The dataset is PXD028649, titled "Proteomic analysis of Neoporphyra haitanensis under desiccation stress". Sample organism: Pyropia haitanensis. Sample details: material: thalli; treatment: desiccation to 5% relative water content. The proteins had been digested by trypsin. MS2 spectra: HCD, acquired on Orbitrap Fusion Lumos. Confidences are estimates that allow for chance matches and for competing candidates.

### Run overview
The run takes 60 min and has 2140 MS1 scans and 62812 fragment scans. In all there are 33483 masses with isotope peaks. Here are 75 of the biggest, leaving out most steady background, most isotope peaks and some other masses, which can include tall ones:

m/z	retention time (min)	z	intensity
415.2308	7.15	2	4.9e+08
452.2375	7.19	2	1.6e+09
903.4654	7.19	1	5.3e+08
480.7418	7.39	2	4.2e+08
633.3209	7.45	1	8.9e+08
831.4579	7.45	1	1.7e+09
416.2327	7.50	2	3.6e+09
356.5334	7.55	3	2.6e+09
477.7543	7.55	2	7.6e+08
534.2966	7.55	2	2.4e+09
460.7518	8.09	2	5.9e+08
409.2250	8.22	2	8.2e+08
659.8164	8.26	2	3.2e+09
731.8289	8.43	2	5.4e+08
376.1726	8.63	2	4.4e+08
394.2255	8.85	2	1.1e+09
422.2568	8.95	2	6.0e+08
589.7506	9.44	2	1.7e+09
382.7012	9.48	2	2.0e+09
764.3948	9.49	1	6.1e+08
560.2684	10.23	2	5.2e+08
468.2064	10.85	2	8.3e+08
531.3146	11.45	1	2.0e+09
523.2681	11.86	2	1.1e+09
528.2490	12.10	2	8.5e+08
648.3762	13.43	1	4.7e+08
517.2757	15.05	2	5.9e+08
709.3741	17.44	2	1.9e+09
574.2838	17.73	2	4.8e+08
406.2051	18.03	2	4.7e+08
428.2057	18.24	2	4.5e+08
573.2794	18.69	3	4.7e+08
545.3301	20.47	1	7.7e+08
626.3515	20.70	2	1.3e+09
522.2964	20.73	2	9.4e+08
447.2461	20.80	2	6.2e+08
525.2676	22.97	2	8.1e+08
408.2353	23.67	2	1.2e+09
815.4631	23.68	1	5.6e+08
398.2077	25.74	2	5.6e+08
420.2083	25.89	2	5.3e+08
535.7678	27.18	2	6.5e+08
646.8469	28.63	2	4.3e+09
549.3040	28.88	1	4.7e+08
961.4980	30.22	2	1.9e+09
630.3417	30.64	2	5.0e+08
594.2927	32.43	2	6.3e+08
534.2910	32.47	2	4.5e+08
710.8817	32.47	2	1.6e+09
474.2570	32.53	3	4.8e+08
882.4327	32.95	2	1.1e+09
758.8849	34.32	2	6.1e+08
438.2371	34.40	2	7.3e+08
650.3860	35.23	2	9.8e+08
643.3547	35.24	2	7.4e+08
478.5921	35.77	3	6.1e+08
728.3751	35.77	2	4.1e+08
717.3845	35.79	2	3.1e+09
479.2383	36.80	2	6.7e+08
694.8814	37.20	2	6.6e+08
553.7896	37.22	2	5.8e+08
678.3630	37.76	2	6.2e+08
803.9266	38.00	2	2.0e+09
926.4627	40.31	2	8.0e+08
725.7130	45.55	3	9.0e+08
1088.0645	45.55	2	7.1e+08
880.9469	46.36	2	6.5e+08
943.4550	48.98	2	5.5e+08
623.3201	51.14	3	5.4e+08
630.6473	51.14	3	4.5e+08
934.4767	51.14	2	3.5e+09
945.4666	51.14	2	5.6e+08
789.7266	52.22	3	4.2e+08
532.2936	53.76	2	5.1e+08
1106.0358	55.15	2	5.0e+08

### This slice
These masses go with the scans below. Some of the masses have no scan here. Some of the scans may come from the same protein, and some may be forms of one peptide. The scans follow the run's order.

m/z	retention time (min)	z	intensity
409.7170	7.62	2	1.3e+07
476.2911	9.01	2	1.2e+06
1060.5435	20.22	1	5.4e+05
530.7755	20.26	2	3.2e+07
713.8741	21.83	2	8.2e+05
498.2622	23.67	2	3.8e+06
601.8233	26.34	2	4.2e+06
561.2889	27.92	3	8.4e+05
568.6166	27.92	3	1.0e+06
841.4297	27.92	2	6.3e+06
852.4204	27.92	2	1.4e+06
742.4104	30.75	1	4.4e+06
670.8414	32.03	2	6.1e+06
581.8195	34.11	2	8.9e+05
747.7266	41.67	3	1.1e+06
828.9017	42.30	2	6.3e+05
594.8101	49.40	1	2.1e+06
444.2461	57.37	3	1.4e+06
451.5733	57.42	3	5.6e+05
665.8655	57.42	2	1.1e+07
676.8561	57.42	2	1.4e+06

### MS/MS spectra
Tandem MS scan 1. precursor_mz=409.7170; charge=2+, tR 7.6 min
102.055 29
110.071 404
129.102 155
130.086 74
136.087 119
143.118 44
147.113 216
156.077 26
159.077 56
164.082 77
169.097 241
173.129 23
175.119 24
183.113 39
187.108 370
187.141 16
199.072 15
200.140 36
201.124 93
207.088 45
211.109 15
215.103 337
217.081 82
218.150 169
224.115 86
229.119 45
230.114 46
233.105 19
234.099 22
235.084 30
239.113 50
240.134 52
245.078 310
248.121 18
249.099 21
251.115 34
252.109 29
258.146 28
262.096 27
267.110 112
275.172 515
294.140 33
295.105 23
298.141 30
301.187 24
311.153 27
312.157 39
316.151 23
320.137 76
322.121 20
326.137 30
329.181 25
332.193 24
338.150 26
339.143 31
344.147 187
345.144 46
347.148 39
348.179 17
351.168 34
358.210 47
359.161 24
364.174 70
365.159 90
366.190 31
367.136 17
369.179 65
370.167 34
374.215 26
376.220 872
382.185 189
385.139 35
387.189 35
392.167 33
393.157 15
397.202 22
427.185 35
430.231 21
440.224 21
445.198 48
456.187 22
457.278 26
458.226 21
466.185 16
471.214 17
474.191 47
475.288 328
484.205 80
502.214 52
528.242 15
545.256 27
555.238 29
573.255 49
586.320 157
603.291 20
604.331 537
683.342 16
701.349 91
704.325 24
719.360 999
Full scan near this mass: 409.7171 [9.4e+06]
Explained peaks: {"147.113": "y1+ +K", "218.150": "y2+ +A", "275.172": "y3+ +G", "376.220": "y4+ +T", "475.288": "y5+ +V", "604.331": "y6+ +E", "719.360": "y7+ +D", "215.103": "b2+ +VD", "344.147": "b3+ +E", "129.102": "y1-H2O+", "130.086": "y1-NH3+", "200.140": "y2-H2O+", "201.124": "y2-NH3+", "258.146": "y3-NH3+", "358.210": "y4-H2O+", "457.278": "y5-H2O+", "586.320": "y6-H2O+", "701.349": "y7-H2O+", "326.137": "b3-H2O+", "187.108": "a2+", "316.151": "a3+", "159.077": "internal TG", "211.109": "internal EV-H2O", "217.081": "internal DE-CO", "229.119": "internal EV", "230.114": "internal TGA", "245.078": "internal DE", "329.181": "internal VTGA", "387.189": "internal EVTG", "102.055": "Imm-E"}
Proposed sequence: VDEVTGAK
Confidence in the match: near certain, 99%
Protein: Uncharacterized protein (I4F81_004241, A0ACC3BUM6, Pyropia yezoensis)

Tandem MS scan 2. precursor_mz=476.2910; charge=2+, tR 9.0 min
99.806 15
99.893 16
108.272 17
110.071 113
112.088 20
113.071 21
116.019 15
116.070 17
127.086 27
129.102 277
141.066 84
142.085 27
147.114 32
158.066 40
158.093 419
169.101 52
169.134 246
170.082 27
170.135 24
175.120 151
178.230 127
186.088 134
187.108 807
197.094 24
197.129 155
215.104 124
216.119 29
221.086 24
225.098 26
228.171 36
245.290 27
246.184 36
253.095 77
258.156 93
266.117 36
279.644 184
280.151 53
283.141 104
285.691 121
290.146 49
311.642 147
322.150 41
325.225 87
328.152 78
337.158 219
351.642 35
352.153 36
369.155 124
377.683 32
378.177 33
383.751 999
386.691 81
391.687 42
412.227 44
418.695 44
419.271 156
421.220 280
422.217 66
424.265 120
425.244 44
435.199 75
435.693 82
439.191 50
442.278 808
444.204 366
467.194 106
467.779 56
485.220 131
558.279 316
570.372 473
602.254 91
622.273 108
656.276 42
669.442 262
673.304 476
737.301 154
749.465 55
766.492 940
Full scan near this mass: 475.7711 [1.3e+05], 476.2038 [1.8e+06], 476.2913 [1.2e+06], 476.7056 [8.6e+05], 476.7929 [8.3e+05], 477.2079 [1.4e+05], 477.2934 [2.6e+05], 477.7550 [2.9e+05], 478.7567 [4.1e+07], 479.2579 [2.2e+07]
Explained peaks: {"175.120": "y1+ +R", "442.278": "y4+ +PLG", "570.372": "y5+ +K", "285.691": "y5++", "669.442": "y6+ +V", "766.492": "y7+ +P", "383.751": "y7++", "419.271": "y8++ +A", "186.088": "b2+ +NA", "283.141": "b3+ +P", "424.265": "y4-H2O+", "749.465": "y7-NH3+", "266.117": "b3-NH3+", "158.093": "a2+", "467.779": "prec-NH3++", "169.134": "internal PV-CO", "197.129": "internal PV", "228.171": "internal VK", "325.225": "internal PVK", "112.088": "Imm-R-NH3", "170.135": "internal PV-CO isotope"}
Proposed sequence: NAPVKPLGR
Confidence in the match: very likely, 95%
Protein: Uncharacterized protein (I4F81_004269, A0ACC3BVN8, Pyropia yezoensis)

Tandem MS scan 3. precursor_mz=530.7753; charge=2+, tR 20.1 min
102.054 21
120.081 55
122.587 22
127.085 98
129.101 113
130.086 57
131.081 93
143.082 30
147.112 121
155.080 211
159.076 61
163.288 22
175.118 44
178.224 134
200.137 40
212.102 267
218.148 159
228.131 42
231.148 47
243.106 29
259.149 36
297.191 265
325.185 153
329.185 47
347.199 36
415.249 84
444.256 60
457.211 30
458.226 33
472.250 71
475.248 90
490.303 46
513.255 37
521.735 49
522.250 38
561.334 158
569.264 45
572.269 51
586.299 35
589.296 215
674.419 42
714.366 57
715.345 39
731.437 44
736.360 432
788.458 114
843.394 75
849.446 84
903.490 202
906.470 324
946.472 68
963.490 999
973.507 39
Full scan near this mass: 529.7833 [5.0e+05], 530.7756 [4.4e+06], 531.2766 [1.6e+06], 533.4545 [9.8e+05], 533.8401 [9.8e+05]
Explained peaks: {"147.112": "y1+ +K", "218.148": "y2+ +A", "347.199": "y3+ +E", "475.248": "y4+ +Q", "589.296": "y5+ +N", "736.360": "y6+ +F", "849.446": "y7+ +L", "906.470": "y8+ +G", "963.490": "y9+ +G", "155.080": "b2+ +PG", "212.102": "b3+ +G", "325.185": "b4+ +L", "472.250": "b5+ +F", "586.299": "b6+ +N", "714.366": "b7+ +Q", "843.394": "b8+ +E", "129.101": "y1-H2O+", "130.086": "y1-NH3+", "200.137": "y2-H2O+", "329.185": "y3-H2O+", "458.226": "y4-NH3+", "572.269": "y5-NH3+", "946.472": "y9-NH3+", "569.264": "b6-NH3+", "127.085": "a2+", "297.191": "a4+", "444.256": "a5+", "243.106": "internal NQ", "102.054": "Imm-E", "120.081": "Imm-F"}
Proposed sequence: PGGLFNQEAK
Confidence in the match: near certain, 99%
Protein: Uncharacterized protein (I4F81_002756, A0ACC3BQN2, Pyropia yezoensis)

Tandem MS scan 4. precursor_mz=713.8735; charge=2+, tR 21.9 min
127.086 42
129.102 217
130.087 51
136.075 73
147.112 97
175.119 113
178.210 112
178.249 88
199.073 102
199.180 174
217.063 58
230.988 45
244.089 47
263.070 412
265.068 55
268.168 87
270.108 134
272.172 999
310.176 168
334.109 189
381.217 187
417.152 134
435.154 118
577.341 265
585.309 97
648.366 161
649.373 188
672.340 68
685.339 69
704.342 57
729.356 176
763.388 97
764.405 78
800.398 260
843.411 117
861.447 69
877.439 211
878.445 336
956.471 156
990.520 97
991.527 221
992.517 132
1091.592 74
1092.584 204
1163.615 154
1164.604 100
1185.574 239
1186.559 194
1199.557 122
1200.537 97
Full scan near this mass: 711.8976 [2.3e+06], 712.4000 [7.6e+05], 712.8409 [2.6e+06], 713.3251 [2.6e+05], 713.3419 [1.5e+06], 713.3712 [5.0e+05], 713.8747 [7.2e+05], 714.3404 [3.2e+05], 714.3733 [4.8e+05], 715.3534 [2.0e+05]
Explained peaks: {"175.119": "y1+ +R", "272.172": "y2+ +P", "585.309": "y5+ +PTD", "672.340": "y6+ +S", "729.356": "y7+ +G", "956.471": "y10+ +GGL", "1199.557": "y13+ +GGE", "199.180": "a2+"}
Proposed sequence: LLGGEGGLGSPTDPR picked at isotope +1
Confidence in the match: near certain, 99%
Protein: Uncharacterized protein (I4F81_011540, A0ACC3CGW3, Pyropia yezoensis)

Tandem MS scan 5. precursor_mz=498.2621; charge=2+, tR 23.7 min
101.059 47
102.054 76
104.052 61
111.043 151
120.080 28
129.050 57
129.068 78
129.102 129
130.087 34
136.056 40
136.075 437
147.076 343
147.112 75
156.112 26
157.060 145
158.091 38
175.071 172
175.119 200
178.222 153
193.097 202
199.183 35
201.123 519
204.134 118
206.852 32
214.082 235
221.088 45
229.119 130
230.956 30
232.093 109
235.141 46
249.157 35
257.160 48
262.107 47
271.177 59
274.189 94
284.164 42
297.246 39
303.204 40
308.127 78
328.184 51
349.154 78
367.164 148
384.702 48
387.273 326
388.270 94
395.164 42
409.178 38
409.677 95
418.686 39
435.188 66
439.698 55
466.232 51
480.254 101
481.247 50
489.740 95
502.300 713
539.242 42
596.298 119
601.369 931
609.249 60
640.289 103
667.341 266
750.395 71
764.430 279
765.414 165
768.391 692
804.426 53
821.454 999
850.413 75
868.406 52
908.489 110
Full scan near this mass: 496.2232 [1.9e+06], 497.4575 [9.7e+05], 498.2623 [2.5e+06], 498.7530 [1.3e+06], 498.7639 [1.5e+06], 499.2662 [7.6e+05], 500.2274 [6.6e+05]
Explained peaks: {"175.119": "y1+ +R", "274.189": "y2+ +V", "387.273": "y3+ +I", "502.300": "y4+ +D", "601.369": "y5+ +V", "764.430": "y6+ +Y", "821.454": "y7+ +G", "908.489": "y8+ +S", "175.071": "b2+ +SS", "232.093": "b3+ +G", "609.249": "b6+ +YVD", "158.091": "y1-NH3+", "257.160": "y2-NH3+", "804.426": "y7-NH3+", "157.060": "b2-H2O+", "214.082": "b3-H2O+", "147.076": "a2+", "201.123": "internal DI-CO", "229.119": "internal DI", "308.127": "internal SGY", "435.188": "internal GYVD", "136.075": "Imm-Y"}
Proposed sequence: SSGYVDIVR
Confidence in the match: near certain, 99%
Protein: Uncharacterized protein (I4F81_004951, A0ACC3BXW5, Pyropia yezoensis)

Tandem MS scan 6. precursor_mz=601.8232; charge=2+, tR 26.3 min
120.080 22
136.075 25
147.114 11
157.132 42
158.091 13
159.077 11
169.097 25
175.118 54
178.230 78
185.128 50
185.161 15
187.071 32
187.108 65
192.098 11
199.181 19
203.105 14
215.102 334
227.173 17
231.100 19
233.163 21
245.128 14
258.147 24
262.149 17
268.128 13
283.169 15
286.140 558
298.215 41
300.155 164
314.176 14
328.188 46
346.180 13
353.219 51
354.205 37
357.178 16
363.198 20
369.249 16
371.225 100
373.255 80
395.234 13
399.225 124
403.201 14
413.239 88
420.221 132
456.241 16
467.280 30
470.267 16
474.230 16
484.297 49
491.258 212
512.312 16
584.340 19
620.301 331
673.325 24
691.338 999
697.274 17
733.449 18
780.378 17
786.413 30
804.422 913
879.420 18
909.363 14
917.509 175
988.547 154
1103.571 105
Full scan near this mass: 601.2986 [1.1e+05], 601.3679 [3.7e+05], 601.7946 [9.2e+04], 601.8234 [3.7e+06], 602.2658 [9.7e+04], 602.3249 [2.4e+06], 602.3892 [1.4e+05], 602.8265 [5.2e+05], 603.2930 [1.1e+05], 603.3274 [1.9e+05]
Explained peaks: {"175.118": "y1+ +R", "262.149": "y2+ +S", "363.198": "y3+ +T", "420.221": "y4+ +G", "491.258": "y5+ +A", "620.301": "y6+ +E", "691.338": "y7+ +A", "804.422": "y8+ +L", "917.509": "y9+ +L", "988.547": "y10+ +A", "1103.571": "y11+ +D", "215.102": "b2+ +VD", "286.140": "b3+ +A", "399.225": "b4+ +L", "512.312": "b5+ +L", "158.091": "y1-NH3+", "245.128": "y2-NH3+", "474.230": "y5-NH3+", "673.325": "y7-H2O+", "786.413": "y8-H2O+", "268.128": "b3-H2O+", "187.108": "a2+", "258.147": "a3+", "157.132": "internal AL-CO", "159.077": "internal GT", "185.128": "internal AL", "187.071": "internal DA", "298.215": "internal ALL", "300.155": "internal DAL", "369.249": "internal ALLA", "413.239": "internal DALL"}
Proposed sequence: VDALLAEAGTSR
Confidence in the match: near certain, 99%
Protein: Uncharacterized protein (I4F81_009287, A0ACC3CAD2, Pyropia yezoensis)

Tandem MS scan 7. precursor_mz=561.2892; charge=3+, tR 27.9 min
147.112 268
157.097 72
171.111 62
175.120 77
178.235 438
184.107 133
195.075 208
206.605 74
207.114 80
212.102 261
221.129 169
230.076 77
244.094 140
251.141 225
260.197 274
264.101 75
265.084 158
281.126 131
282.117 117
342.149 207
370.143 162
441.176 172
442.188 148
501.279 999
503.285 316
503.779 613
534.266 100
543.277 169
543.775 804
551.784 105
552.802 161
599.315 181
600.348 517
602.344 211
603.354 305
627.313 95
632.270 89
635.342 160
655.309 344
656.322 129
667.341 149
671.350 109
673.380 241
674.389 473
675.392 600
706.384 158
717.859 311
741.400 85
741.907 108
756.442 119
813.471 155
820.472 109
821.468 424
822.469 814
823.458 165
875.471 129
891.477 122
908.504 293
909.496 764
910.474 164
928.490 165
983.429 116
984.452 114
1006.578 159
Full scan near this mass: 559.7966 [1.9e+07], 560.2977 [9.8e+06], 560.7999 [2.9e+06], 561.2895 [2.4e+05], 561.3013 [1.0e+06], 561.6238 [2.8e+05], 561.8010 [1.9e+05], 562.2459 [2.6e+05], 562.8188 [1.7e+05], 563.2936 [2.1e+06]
Explained peaks: {"175.120": "y1+ +R", "501.279": "y4+ +PQT", "251.141": "y4++", "600.348": "y5+ +V", "756.442": "y7+ +GV", "813.471": "y8+ +G", "928.490": "y9+ +D", "655.309": "b8+", "910.474": "y9-H2O+", "157.097": "a2+", "627.313": "a8+"}
Proposed sequence: SPADGGGLVDGGVVPQTR
Confidence in the match: very likely, 90%
Protein: Uncharacterized protein (I4F81_009287, A0ACC3CAD2, Pyropia yezoensis)

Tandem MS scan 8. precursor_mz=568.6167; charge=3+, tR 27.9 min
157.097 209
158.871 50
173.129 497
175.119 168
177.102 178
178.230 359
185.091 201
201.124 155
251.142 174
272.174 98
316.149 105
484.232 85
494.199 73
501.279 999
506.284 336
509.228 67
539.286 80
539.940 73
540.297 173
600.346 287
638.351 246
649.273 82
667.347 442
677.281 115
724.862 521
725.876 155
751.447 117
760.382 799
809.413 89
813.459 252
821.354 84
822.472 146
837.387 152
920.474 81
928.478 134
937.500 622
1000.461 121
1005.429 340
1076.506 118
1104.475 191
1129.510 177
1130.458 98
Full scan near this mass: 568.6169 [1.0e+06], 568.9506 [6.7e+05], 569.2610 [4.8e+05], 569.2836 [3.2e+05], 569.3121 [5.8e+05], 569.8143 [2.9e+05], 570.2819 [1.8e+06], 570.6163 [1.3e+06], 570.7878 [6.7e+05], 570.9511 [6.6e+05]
Relative to scan 7, this peptide measures about 21.98 Da heavier. The peaks in common include that scan's y1+, y4+, y4++, y5+, y8+ and y9+. Shifted by that mass: that scan's b8+ to 677.281.
Explained peaks: {"175.119": "y1+ +R", "501.279": "y4+ +PQT", "251.142": "y4++", "600.346": "y5+ +V", "813.459": "y8+ +GGV", "928.478": "y9+ +D", "724.862": "y15++", "760.382": "y16++ +A", "185.091": "b2+ +SP", "677.281": "b8+", "1005.429": "b12+", "1104.475": "b13+ +V", "157.097": "a2+"}
Proposed sequence: SPADGGGLVDGGVVPQTR + a sodium ion in place of a proton (+21.982 Da) (site open)
Confidence in the match: very likely, 90%
Protein: Uncharacterized protein (I4F81_009287, A0ACC3CAD2, Pyropia yezoensis)

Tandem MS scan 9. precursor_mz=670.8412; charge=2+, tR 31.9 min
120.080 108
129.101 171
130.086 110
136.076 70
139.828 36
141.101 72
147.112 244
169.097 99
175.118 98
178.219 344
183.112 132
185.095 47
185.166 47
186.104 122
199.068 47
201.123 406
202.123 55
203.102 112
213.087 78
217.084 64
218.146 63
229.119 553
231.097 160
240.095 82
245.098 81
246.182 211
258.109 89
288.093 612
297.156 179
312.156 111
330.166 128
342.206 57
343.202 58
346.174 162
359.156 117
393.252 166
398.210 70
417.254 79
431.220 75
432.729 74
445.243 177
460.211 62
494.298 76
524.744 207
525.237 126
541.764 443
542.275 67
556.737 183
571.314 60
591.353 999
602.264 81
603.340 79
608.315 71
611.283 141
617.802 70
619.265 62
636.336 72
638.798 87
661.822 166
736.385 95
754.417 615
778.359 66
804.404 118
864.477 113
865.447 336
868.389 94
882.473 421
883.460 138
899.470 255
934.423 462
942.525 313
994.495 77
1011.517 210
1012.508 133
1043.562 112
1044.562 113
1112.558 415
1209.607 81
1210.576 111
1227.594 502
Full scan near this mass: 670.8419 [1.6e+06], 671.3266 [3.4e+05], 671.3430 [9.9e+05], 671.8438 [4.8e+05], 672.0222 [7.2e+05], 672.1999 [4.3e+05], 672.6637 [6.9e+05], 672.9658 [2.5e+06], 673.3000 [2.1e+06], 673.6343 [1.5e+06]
Explained peaks: {"147.112": "y1+ +K", "246.182": "y2+ +V", "393.252": "y3+ +F", "494.298": "y4+ +T", "591.353": "y5+ +P", "754.417": "y6+ +Y", "882.473": "y7+ +Q", "1011.517": "y8+ +E", "1112.558": "y9+ +T", "1227.594": "y10+ +D", "229.119": "b2+ +ID", "330.166": "b3+ +T", "129.101": "y1-H2O+", "130.086": "y1-NH3+", "865.447": "y7-NH3+", "432.729": "y7-H2O++", "994.495": "y8-NH3+", "1210.576": "y10-NH3+", "312.156": "b3-H2O+", "201.123": "a2+", "203.102": "internal TE-CO", "213.087": "internal TE-H2O", "217.084": "internal DT", "231.097": "internal TE", "258.109": "internal EQ", "359.156": "internal TEQ", "445.243": "internal PTFV", "120.080": "Imm-F", "136.076": "Imm-Y"}
Proposed sequence: IDTEQYPTFVK
Confidence in the match: near certain, 99%
Protein: Uncharacterized protein (I4F81_005467, A0ACC3BYF7, Pyropia yezoensis)

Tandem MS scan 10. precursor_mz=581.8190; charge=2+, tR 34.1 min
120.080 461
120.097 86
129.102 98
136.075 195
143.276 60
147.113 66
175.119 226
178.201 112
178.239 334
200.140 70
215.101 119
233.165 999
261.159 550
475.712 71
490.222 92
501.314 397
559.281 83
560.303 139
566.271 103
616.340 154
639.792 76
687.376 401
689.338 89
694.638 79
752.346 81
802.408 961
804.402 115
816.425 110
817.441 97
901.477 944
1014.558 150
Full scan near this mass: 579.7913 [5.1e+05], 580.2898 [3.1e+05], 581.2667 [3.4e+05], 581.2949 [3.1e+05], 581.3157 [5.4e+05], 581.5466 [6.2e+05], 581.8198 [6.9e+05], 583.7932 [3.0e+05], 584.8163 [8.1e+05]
Explained peaks: {"175.119": "y1+ +R", "501.314": "y5+", "616.340": "y6+ +D", "687.376": "y7+ +A", "802.408": "y8+ +D", "901.477": "y9+ +V", "1014.558": "y10+ +L", "261.159": "b2+ +FL", "233.165": "a2+", "215.101": "internal VD", "120.080": "Imm-F"}
Proposed sequence: FLVDADGAVVR picked at isotope +1
Confidence in the match: near certain, 99%
Protein: Glutathione peroxidase (K7XE32, Pyropia haitanensis)

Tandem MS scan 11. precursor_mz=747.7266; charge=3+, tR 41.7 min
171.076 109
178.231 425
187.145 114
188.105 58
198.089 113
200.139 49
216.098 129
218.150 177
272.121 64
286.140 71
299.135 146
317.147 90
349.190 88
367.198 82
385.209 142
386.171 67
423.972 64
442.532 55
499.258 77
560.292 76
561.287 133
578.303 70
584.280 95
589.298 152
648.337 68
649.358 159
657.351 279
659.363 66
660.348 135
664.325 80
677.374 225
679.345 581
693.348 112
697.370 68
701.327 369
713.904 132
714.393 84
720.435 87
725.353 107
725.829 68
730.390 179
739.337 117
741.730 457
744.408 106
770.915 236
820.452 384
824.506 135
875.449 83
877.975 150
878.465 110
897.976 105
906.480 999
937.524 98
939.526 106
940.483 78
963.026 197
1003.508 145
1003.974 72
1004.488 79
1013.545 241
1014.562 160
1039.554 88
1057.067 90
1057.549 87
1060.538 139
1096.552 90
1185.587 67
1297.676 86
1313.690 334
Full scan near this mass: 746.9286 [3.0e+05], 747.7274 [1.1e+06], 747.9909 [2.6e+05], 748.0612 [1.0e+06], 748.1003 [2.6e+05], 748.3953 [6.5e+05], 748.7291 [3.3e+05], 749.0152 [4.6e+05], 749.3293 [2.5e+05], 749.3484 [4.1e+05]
Compared with scan 3, the neutral mass is about 1180.62 Da heavier. Recurring here: that scan's y2+, y5+ and y8+.
Explained peaks: {"218.150": "y2+ +AK", "589.298": "y5+ +NQE", "906.480": "y8+ +GLF", "1060.538": "y10+ +PG", "1313.690": "y12+ +PR", "657.351": "y12++", "713.904": "y13++ +I", "770.915": "y14++ +N", "820.452": "y15++ +V", "877.975": "y16++ +D", "963.026": "y18++ +IG", "1013.545": "y19++ +T", "1057.067": "y20++ +S", "216.098": "b2+ +QS", "317.147": "b3+ +T", "200.139": "y2-H2O+", "286.140": "y5-H2O++", "648.337": "y12-H2O++", "897.976": "y17-NH3++", "198.089": "b2-H2O+", "299.135": "b3-H2O+", "744.408": "b15-H2O++", "875.449": "b17-NH3++", "1003.508": "b19-H2O++", "188.105": "a2+", "741.730": "prec-H2O+++", "385.209": "internal IGDV", "386.171": "internal GDVN"}
Proposed sequence: QSTIGDVNIPRPGGLFNQEAK
Confidence in the match: near certain, 99%
Protein: Uncharacterized protein (I4F81_002756, A0ACC3BQN2, Pyropia yezoensis)

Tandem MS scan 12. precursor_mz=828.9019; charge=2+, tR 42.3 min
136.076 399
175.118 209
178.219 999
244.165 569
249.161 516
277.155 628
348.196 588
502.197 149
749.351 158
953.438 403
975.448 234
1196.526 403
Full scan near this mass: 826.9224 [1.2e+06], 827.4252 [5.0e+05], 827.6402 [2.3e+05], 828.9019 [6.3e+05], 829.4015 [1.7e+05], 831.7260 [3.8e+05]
Explained peaks: {"244.165": "y2+ +PK", "749.351": "y7+", "953.438": "y9+ +GF", "1196.526": "y11+ +NE", "277.155": "b2+ +IY", "348.196": "b3+ +A", "249.161": "a2+", "136.076": "Imm-Y"}
Proposed sequence: IYAINEGFASTMDPK
Confidence in the match: very likely, 90%
Protein: Uncharacterized protein (I4F81_011888, A0ACC3CHC3, Pyropia yezoensis)

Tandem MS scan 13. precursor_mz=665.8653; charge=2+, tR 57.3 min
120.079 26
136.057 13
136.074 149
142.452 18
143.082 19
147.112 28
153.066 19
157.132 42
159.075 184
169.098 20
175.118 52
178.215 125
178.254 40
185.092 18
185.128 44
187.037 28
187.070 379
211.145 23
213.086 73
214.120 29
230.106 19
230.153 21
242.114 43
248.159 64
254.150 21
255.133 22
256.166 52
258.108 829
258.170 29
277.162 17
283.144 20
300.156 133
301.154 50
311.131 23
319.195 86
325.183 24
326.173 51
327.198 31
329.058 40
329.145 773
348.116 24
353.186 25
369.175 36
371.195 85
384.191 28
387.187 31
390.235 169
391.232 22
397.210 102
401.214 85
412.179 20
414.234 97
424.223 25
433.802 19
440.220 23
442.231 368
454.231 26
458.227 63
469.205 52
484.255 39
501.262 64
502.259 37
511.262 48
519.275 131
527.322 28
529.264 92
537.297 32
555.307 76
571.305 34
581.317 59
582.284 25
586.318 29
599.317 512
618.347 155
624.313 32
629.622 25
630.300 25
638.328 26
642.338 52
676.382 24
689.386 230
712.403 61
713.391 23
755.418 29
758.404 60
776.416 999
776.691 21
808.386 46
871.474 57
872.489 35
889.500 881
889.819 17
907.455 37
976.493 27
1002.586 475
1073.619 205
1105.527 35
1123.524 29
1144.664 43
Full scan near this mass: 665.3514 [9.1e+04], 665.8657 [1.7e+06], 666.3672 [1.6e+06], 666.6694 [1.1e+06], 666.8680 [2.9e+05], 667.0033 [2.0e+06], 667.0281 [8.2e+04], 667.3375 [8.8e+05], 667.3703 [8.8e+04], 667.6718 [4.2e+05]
Explained peaks: {"147.112": "y1+ +K", "248.159": "y2+ +T", "319.195": "y3+ +A", "390.235": "y4+ +A", "519.275": "y5+ +E", "618.347": "y6+ +V", "689.386": "y7+ +A", "776.416": "y8+ +S", "889.500": "y9+ +I", "1002.586": "y10+ +L", "1073.619": "y11+ +A", "1144.664": "y12+ +A", "187.070": "b2+ +DA", "258.108": "b3+ +A", "329.145": "b4+ +A", "442.231": "b5+ +L", "555.307": "b6+ +I", "642.338": "b7+ +S", "713.391": "b8+ +A", "230.153": "y2-H2O+", "501.262": "y5-H2O+", "502.259": "y5-NH3+", "758.404": "y8-H2O+", "871.474": "y9-H2O+", "872.489": "y9-NH3+", "311.131": "b4-H2O+", "424.223": "b5-H2O+", "537.297": "b6-H2O+", "159.075": "a2+", "414.234": "a5+", "527.322": "a6+", "143.082": "internal AA", "157.132": "internal AL-CO", "185.128": "internal AL", "214.120": "internal AAA", "256.166": "internal AAL", "300.156": "internal AVE", "371.195": "internal AVEA", "387.187": "internal SAVE"}
Proposed sequence: DAAALISAVEAATK
Confidence in the match: near certain, 99%
Protein: Uncharacterized protein (I4F81_007885, A0ACC3C6G3, Pyropia yezoensis)
Likely co-fragmented peptide: IFSLM[Oxidation]EAVDTYIPTPER, charge 3, m/z 666.67; its peaks: y1+ 175.118, y3+ 401.214, y5+ 599.317, y6+ 712.403, b7+ 808.386, b8+ 907.455

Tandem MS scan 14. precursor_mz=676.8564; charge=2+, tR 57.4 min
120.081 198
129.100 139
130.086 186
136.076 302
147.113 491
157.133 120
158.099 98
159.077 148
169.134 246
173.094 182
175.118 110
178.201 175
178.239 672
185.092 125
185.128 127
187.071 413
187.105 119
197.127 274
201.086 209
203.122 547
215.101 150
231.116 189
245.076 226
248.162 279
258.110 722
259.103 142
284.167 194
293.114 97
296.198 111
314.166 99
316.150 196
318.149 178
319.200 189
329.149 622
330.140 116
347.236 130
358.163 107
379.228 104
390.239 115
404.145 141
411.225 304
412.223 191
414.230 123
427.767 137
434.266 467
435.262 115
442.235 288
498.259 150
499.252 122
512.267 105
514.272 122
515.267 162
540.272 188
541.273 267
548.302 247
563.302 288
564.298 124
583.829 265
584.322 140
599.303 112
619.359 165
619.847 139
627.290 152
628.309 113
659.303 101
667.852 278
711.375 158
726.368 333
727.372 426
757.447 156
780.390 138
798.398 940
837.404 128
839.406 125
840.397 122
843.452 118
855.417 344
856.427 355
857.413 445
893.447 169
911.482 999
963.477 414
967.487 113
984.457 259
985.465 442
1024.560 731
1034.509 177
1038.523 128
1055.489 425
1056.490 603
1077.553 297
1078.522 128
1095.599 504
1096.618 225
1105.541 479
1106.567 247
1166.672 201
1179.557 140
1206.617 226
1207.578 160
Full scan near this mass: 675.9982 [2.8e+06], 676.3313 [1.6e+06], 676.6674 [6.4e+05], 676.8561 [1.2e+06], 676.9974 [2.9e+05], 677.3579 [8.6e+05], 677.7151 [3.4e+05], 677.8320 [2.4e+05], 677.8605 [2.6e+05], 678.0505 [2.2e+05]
Against scan 13, the neutral mass is about 21.98 Da heavier. The peaks in common include scan 13's b2+, b3+, b4+, b5+, y1+, y2+, y3+ and y4+. Moved by the same mass: scan 13's y7+ to 711.375, y8+ to 798.398, y9+ to 911.482, y10+ to 1024.560, y11+ to 1095.599.
Explained peaks: {"147.113": "y1+ +K", "248.162": "y2+ +T", "319.200": "y3+ +A", "390.239": "y4+ +A", "711.375": "y7+ +AVE[Cation:Na]", "798.398": "y8+ +S", "911.482": "y9+ +I", "1024.560": "y10+ +L", "1095.599": "y11+ +A", "548.302": "y11++", "583.829": "y12++ +A", "187.071": "b2+ +DA", "258.110": "b3+ +A", "329.149": "b4+ +A", "442.235": "b5+ +L", "963.477": "b10+", "1034.509": "b11+ +A", "1105.541": "b12+ +A", "1206.617": "b13+ +T", "130.086": "y1-NH3+", "780.390": "y8-H2O+", "159.077": "a2+", "1077.553": "a12+", "667.852": "prec-H2O++"}
Proposed sequence: DAAALISAVEAATK with a sodium ion in place of a proton (+21.982 Da) (unlocalised)
Confidence in the match: very likely, 90%
Protein: Uncharacterized protein (I4F81_007885, A0ACC3C6G3, Pyropia yezoensis)

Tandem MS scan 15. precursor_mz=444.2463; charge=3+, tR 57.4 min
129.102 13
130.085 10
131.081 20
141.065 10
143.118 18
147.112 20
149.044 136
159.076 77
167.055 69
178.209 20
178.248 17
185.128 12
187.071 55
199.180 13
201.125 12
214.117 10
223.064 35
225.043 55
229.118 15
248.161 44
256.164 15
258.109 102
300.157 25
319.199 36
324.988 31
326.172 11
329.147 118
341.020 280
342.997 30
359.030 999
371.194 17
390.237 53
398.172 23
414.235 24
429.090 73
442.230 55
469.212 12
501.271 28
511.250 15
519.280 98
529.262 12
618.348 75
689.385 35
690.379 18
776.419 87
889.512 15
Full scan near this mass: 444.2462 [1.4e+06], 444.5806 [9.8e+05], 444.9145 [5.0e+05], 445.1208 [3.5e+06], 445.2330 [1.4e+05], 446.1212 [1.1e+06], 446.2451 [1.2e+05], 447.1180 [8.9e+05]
Same neutral mass as scan 13, at another charge and at about the same time. The peaks in common include that scan's y2+, y3+, y4+, y5+, y6+, y7+, y8+ and y9+.
Explained peaks: {"147.112": "y1+ +K", "248.161": "y2+ +T", "319.199": "y3+ +A", "390.237": "y4+ +A", "519.280": "y5+ +E", "618.348": "y6+ +V", "689.385": "y7+ +A", "776.419": "y8+ +S", "889.512": "y9+ +I", "187.071": "b2+ +DA", "258.109": "b3+ +A", "329.147": "b4+ +A", "442.230": "b5+ +L", "129.102": "y1-H2O+", "130.085": "y1-NH3+", "501.271": "y5-H2O+", "159.076": "a2+", "414.235": "a5+", "214.117": "internal AAA", "256.164": "internal AAL", "300.157": "internal AVE", "371.194": "internal AVEA"}
Proposed sequence: DAAALISAVEAATK
Confidence in the match: near certain, 99%
Protein: Uncharacterized protein (I4F81_007885, A0ACC3C6G3, Pyropia yezoensis)

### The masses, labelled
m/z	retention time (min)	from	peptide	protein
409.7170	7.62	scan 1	VDEVTGAK	Uncharacterized protein (A0ACC3BUM6)
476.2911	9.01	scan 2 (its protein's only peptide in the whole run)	NAPVKPLGR	Uncharacterized protein (A0ACC3BVN8) (rests on one peptide)
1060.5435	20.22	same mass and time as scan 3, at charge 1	PGGLFNQEAK	Uncharacterized protein (A0ACC3BQN2)
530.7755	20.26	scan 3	PGGLFNQEAK	Uncharacterized protein (A0ACC3BQN2)
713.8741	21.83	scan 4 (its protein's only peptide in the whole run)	LLGGEGGLGSPTDPR picked at isotope +1	Uncharacterized protein (A0ACC3CGW3) (rests on one peptide)
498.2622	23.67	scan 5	SSGYVDIVR	Uncharacterized protein (A0ACC3BXW5)
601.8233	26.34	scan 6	VDALLAEAGTSR	Uncharacterized protein (A0ACC3CAD2)
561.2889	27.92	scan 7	SPADGGGLVDGGVVPQTR	Uncharacterized protein (A0ACC3CAD2)
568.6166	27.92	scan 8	SPADGGGLVDGGVVPQTR and a sodium ion in place of a proton (+21.982 Da), position not fixed by the fragments	Uncharacterized protein (A0ACC3CAD2)
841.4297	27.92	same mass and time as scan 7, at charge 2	SPADGGGLVDGGVVPQTR	Uncharacterized protein (A0ACC3CAD2)
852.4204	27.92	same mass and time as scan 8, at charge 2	SPADGGGLVDGGVVPQTR plus a sodium ion in place of a proton (+21.982 Da), site not determined	Uncharacterized protein (A0ACC3CAD2)
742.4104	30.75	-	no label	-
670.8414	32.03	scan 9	IDTEQYPTFVK	Uncharacterized protein (A0ACC3BYF7)
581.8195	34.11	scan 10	FLVDADGAVVR picked at isotope +1	Glutathione peroxidase (K7XE32)
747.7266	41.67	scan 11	QSTIGDVNIPRPGGLFNQEAK	Uncharacterized protein (A0ACC3BQN2)
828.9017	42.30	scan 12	IYAINEGFASTMDPK	Uncharacterized protein (A0ACC3CHC3)
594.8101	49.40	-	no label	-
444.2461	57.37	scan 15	DAAALISAVEAATK	Uncharacterized protein (A0ACC3C6G3)
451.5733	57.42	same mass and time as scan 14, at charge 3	DAAALISAVEAATK + a sodium ion in place of a proton (+21.982 Da) (site open)	Uncharacterized protein (A0ACC3C6G3)
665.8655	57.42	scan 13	DAAALISAVEAATK	Uncharacterized protein (A0ACC3C6G3)
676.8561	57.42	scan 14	DAAALISAVEAATK + a sodium ion in place of a proton (+21.982 Da) (site open)	Uncharacterized protein (A0ACC3C6G3)

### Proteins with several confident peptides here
- Scans 3 and 11: 2 peptides of Uncharacterized protein (I4F81_002756, A0ACC3BQN2, Pyropia yezoensis). These scans cover residues 84-104 of its 141 residues.
- Scans 6, 7 and 8: 2 peptides of Uncharacterized protein (I4F81_009287, A0ACC3CAD2, Pyropia yezoensis). These scans cover residues 38-49 and 149-166 of its 240 residues.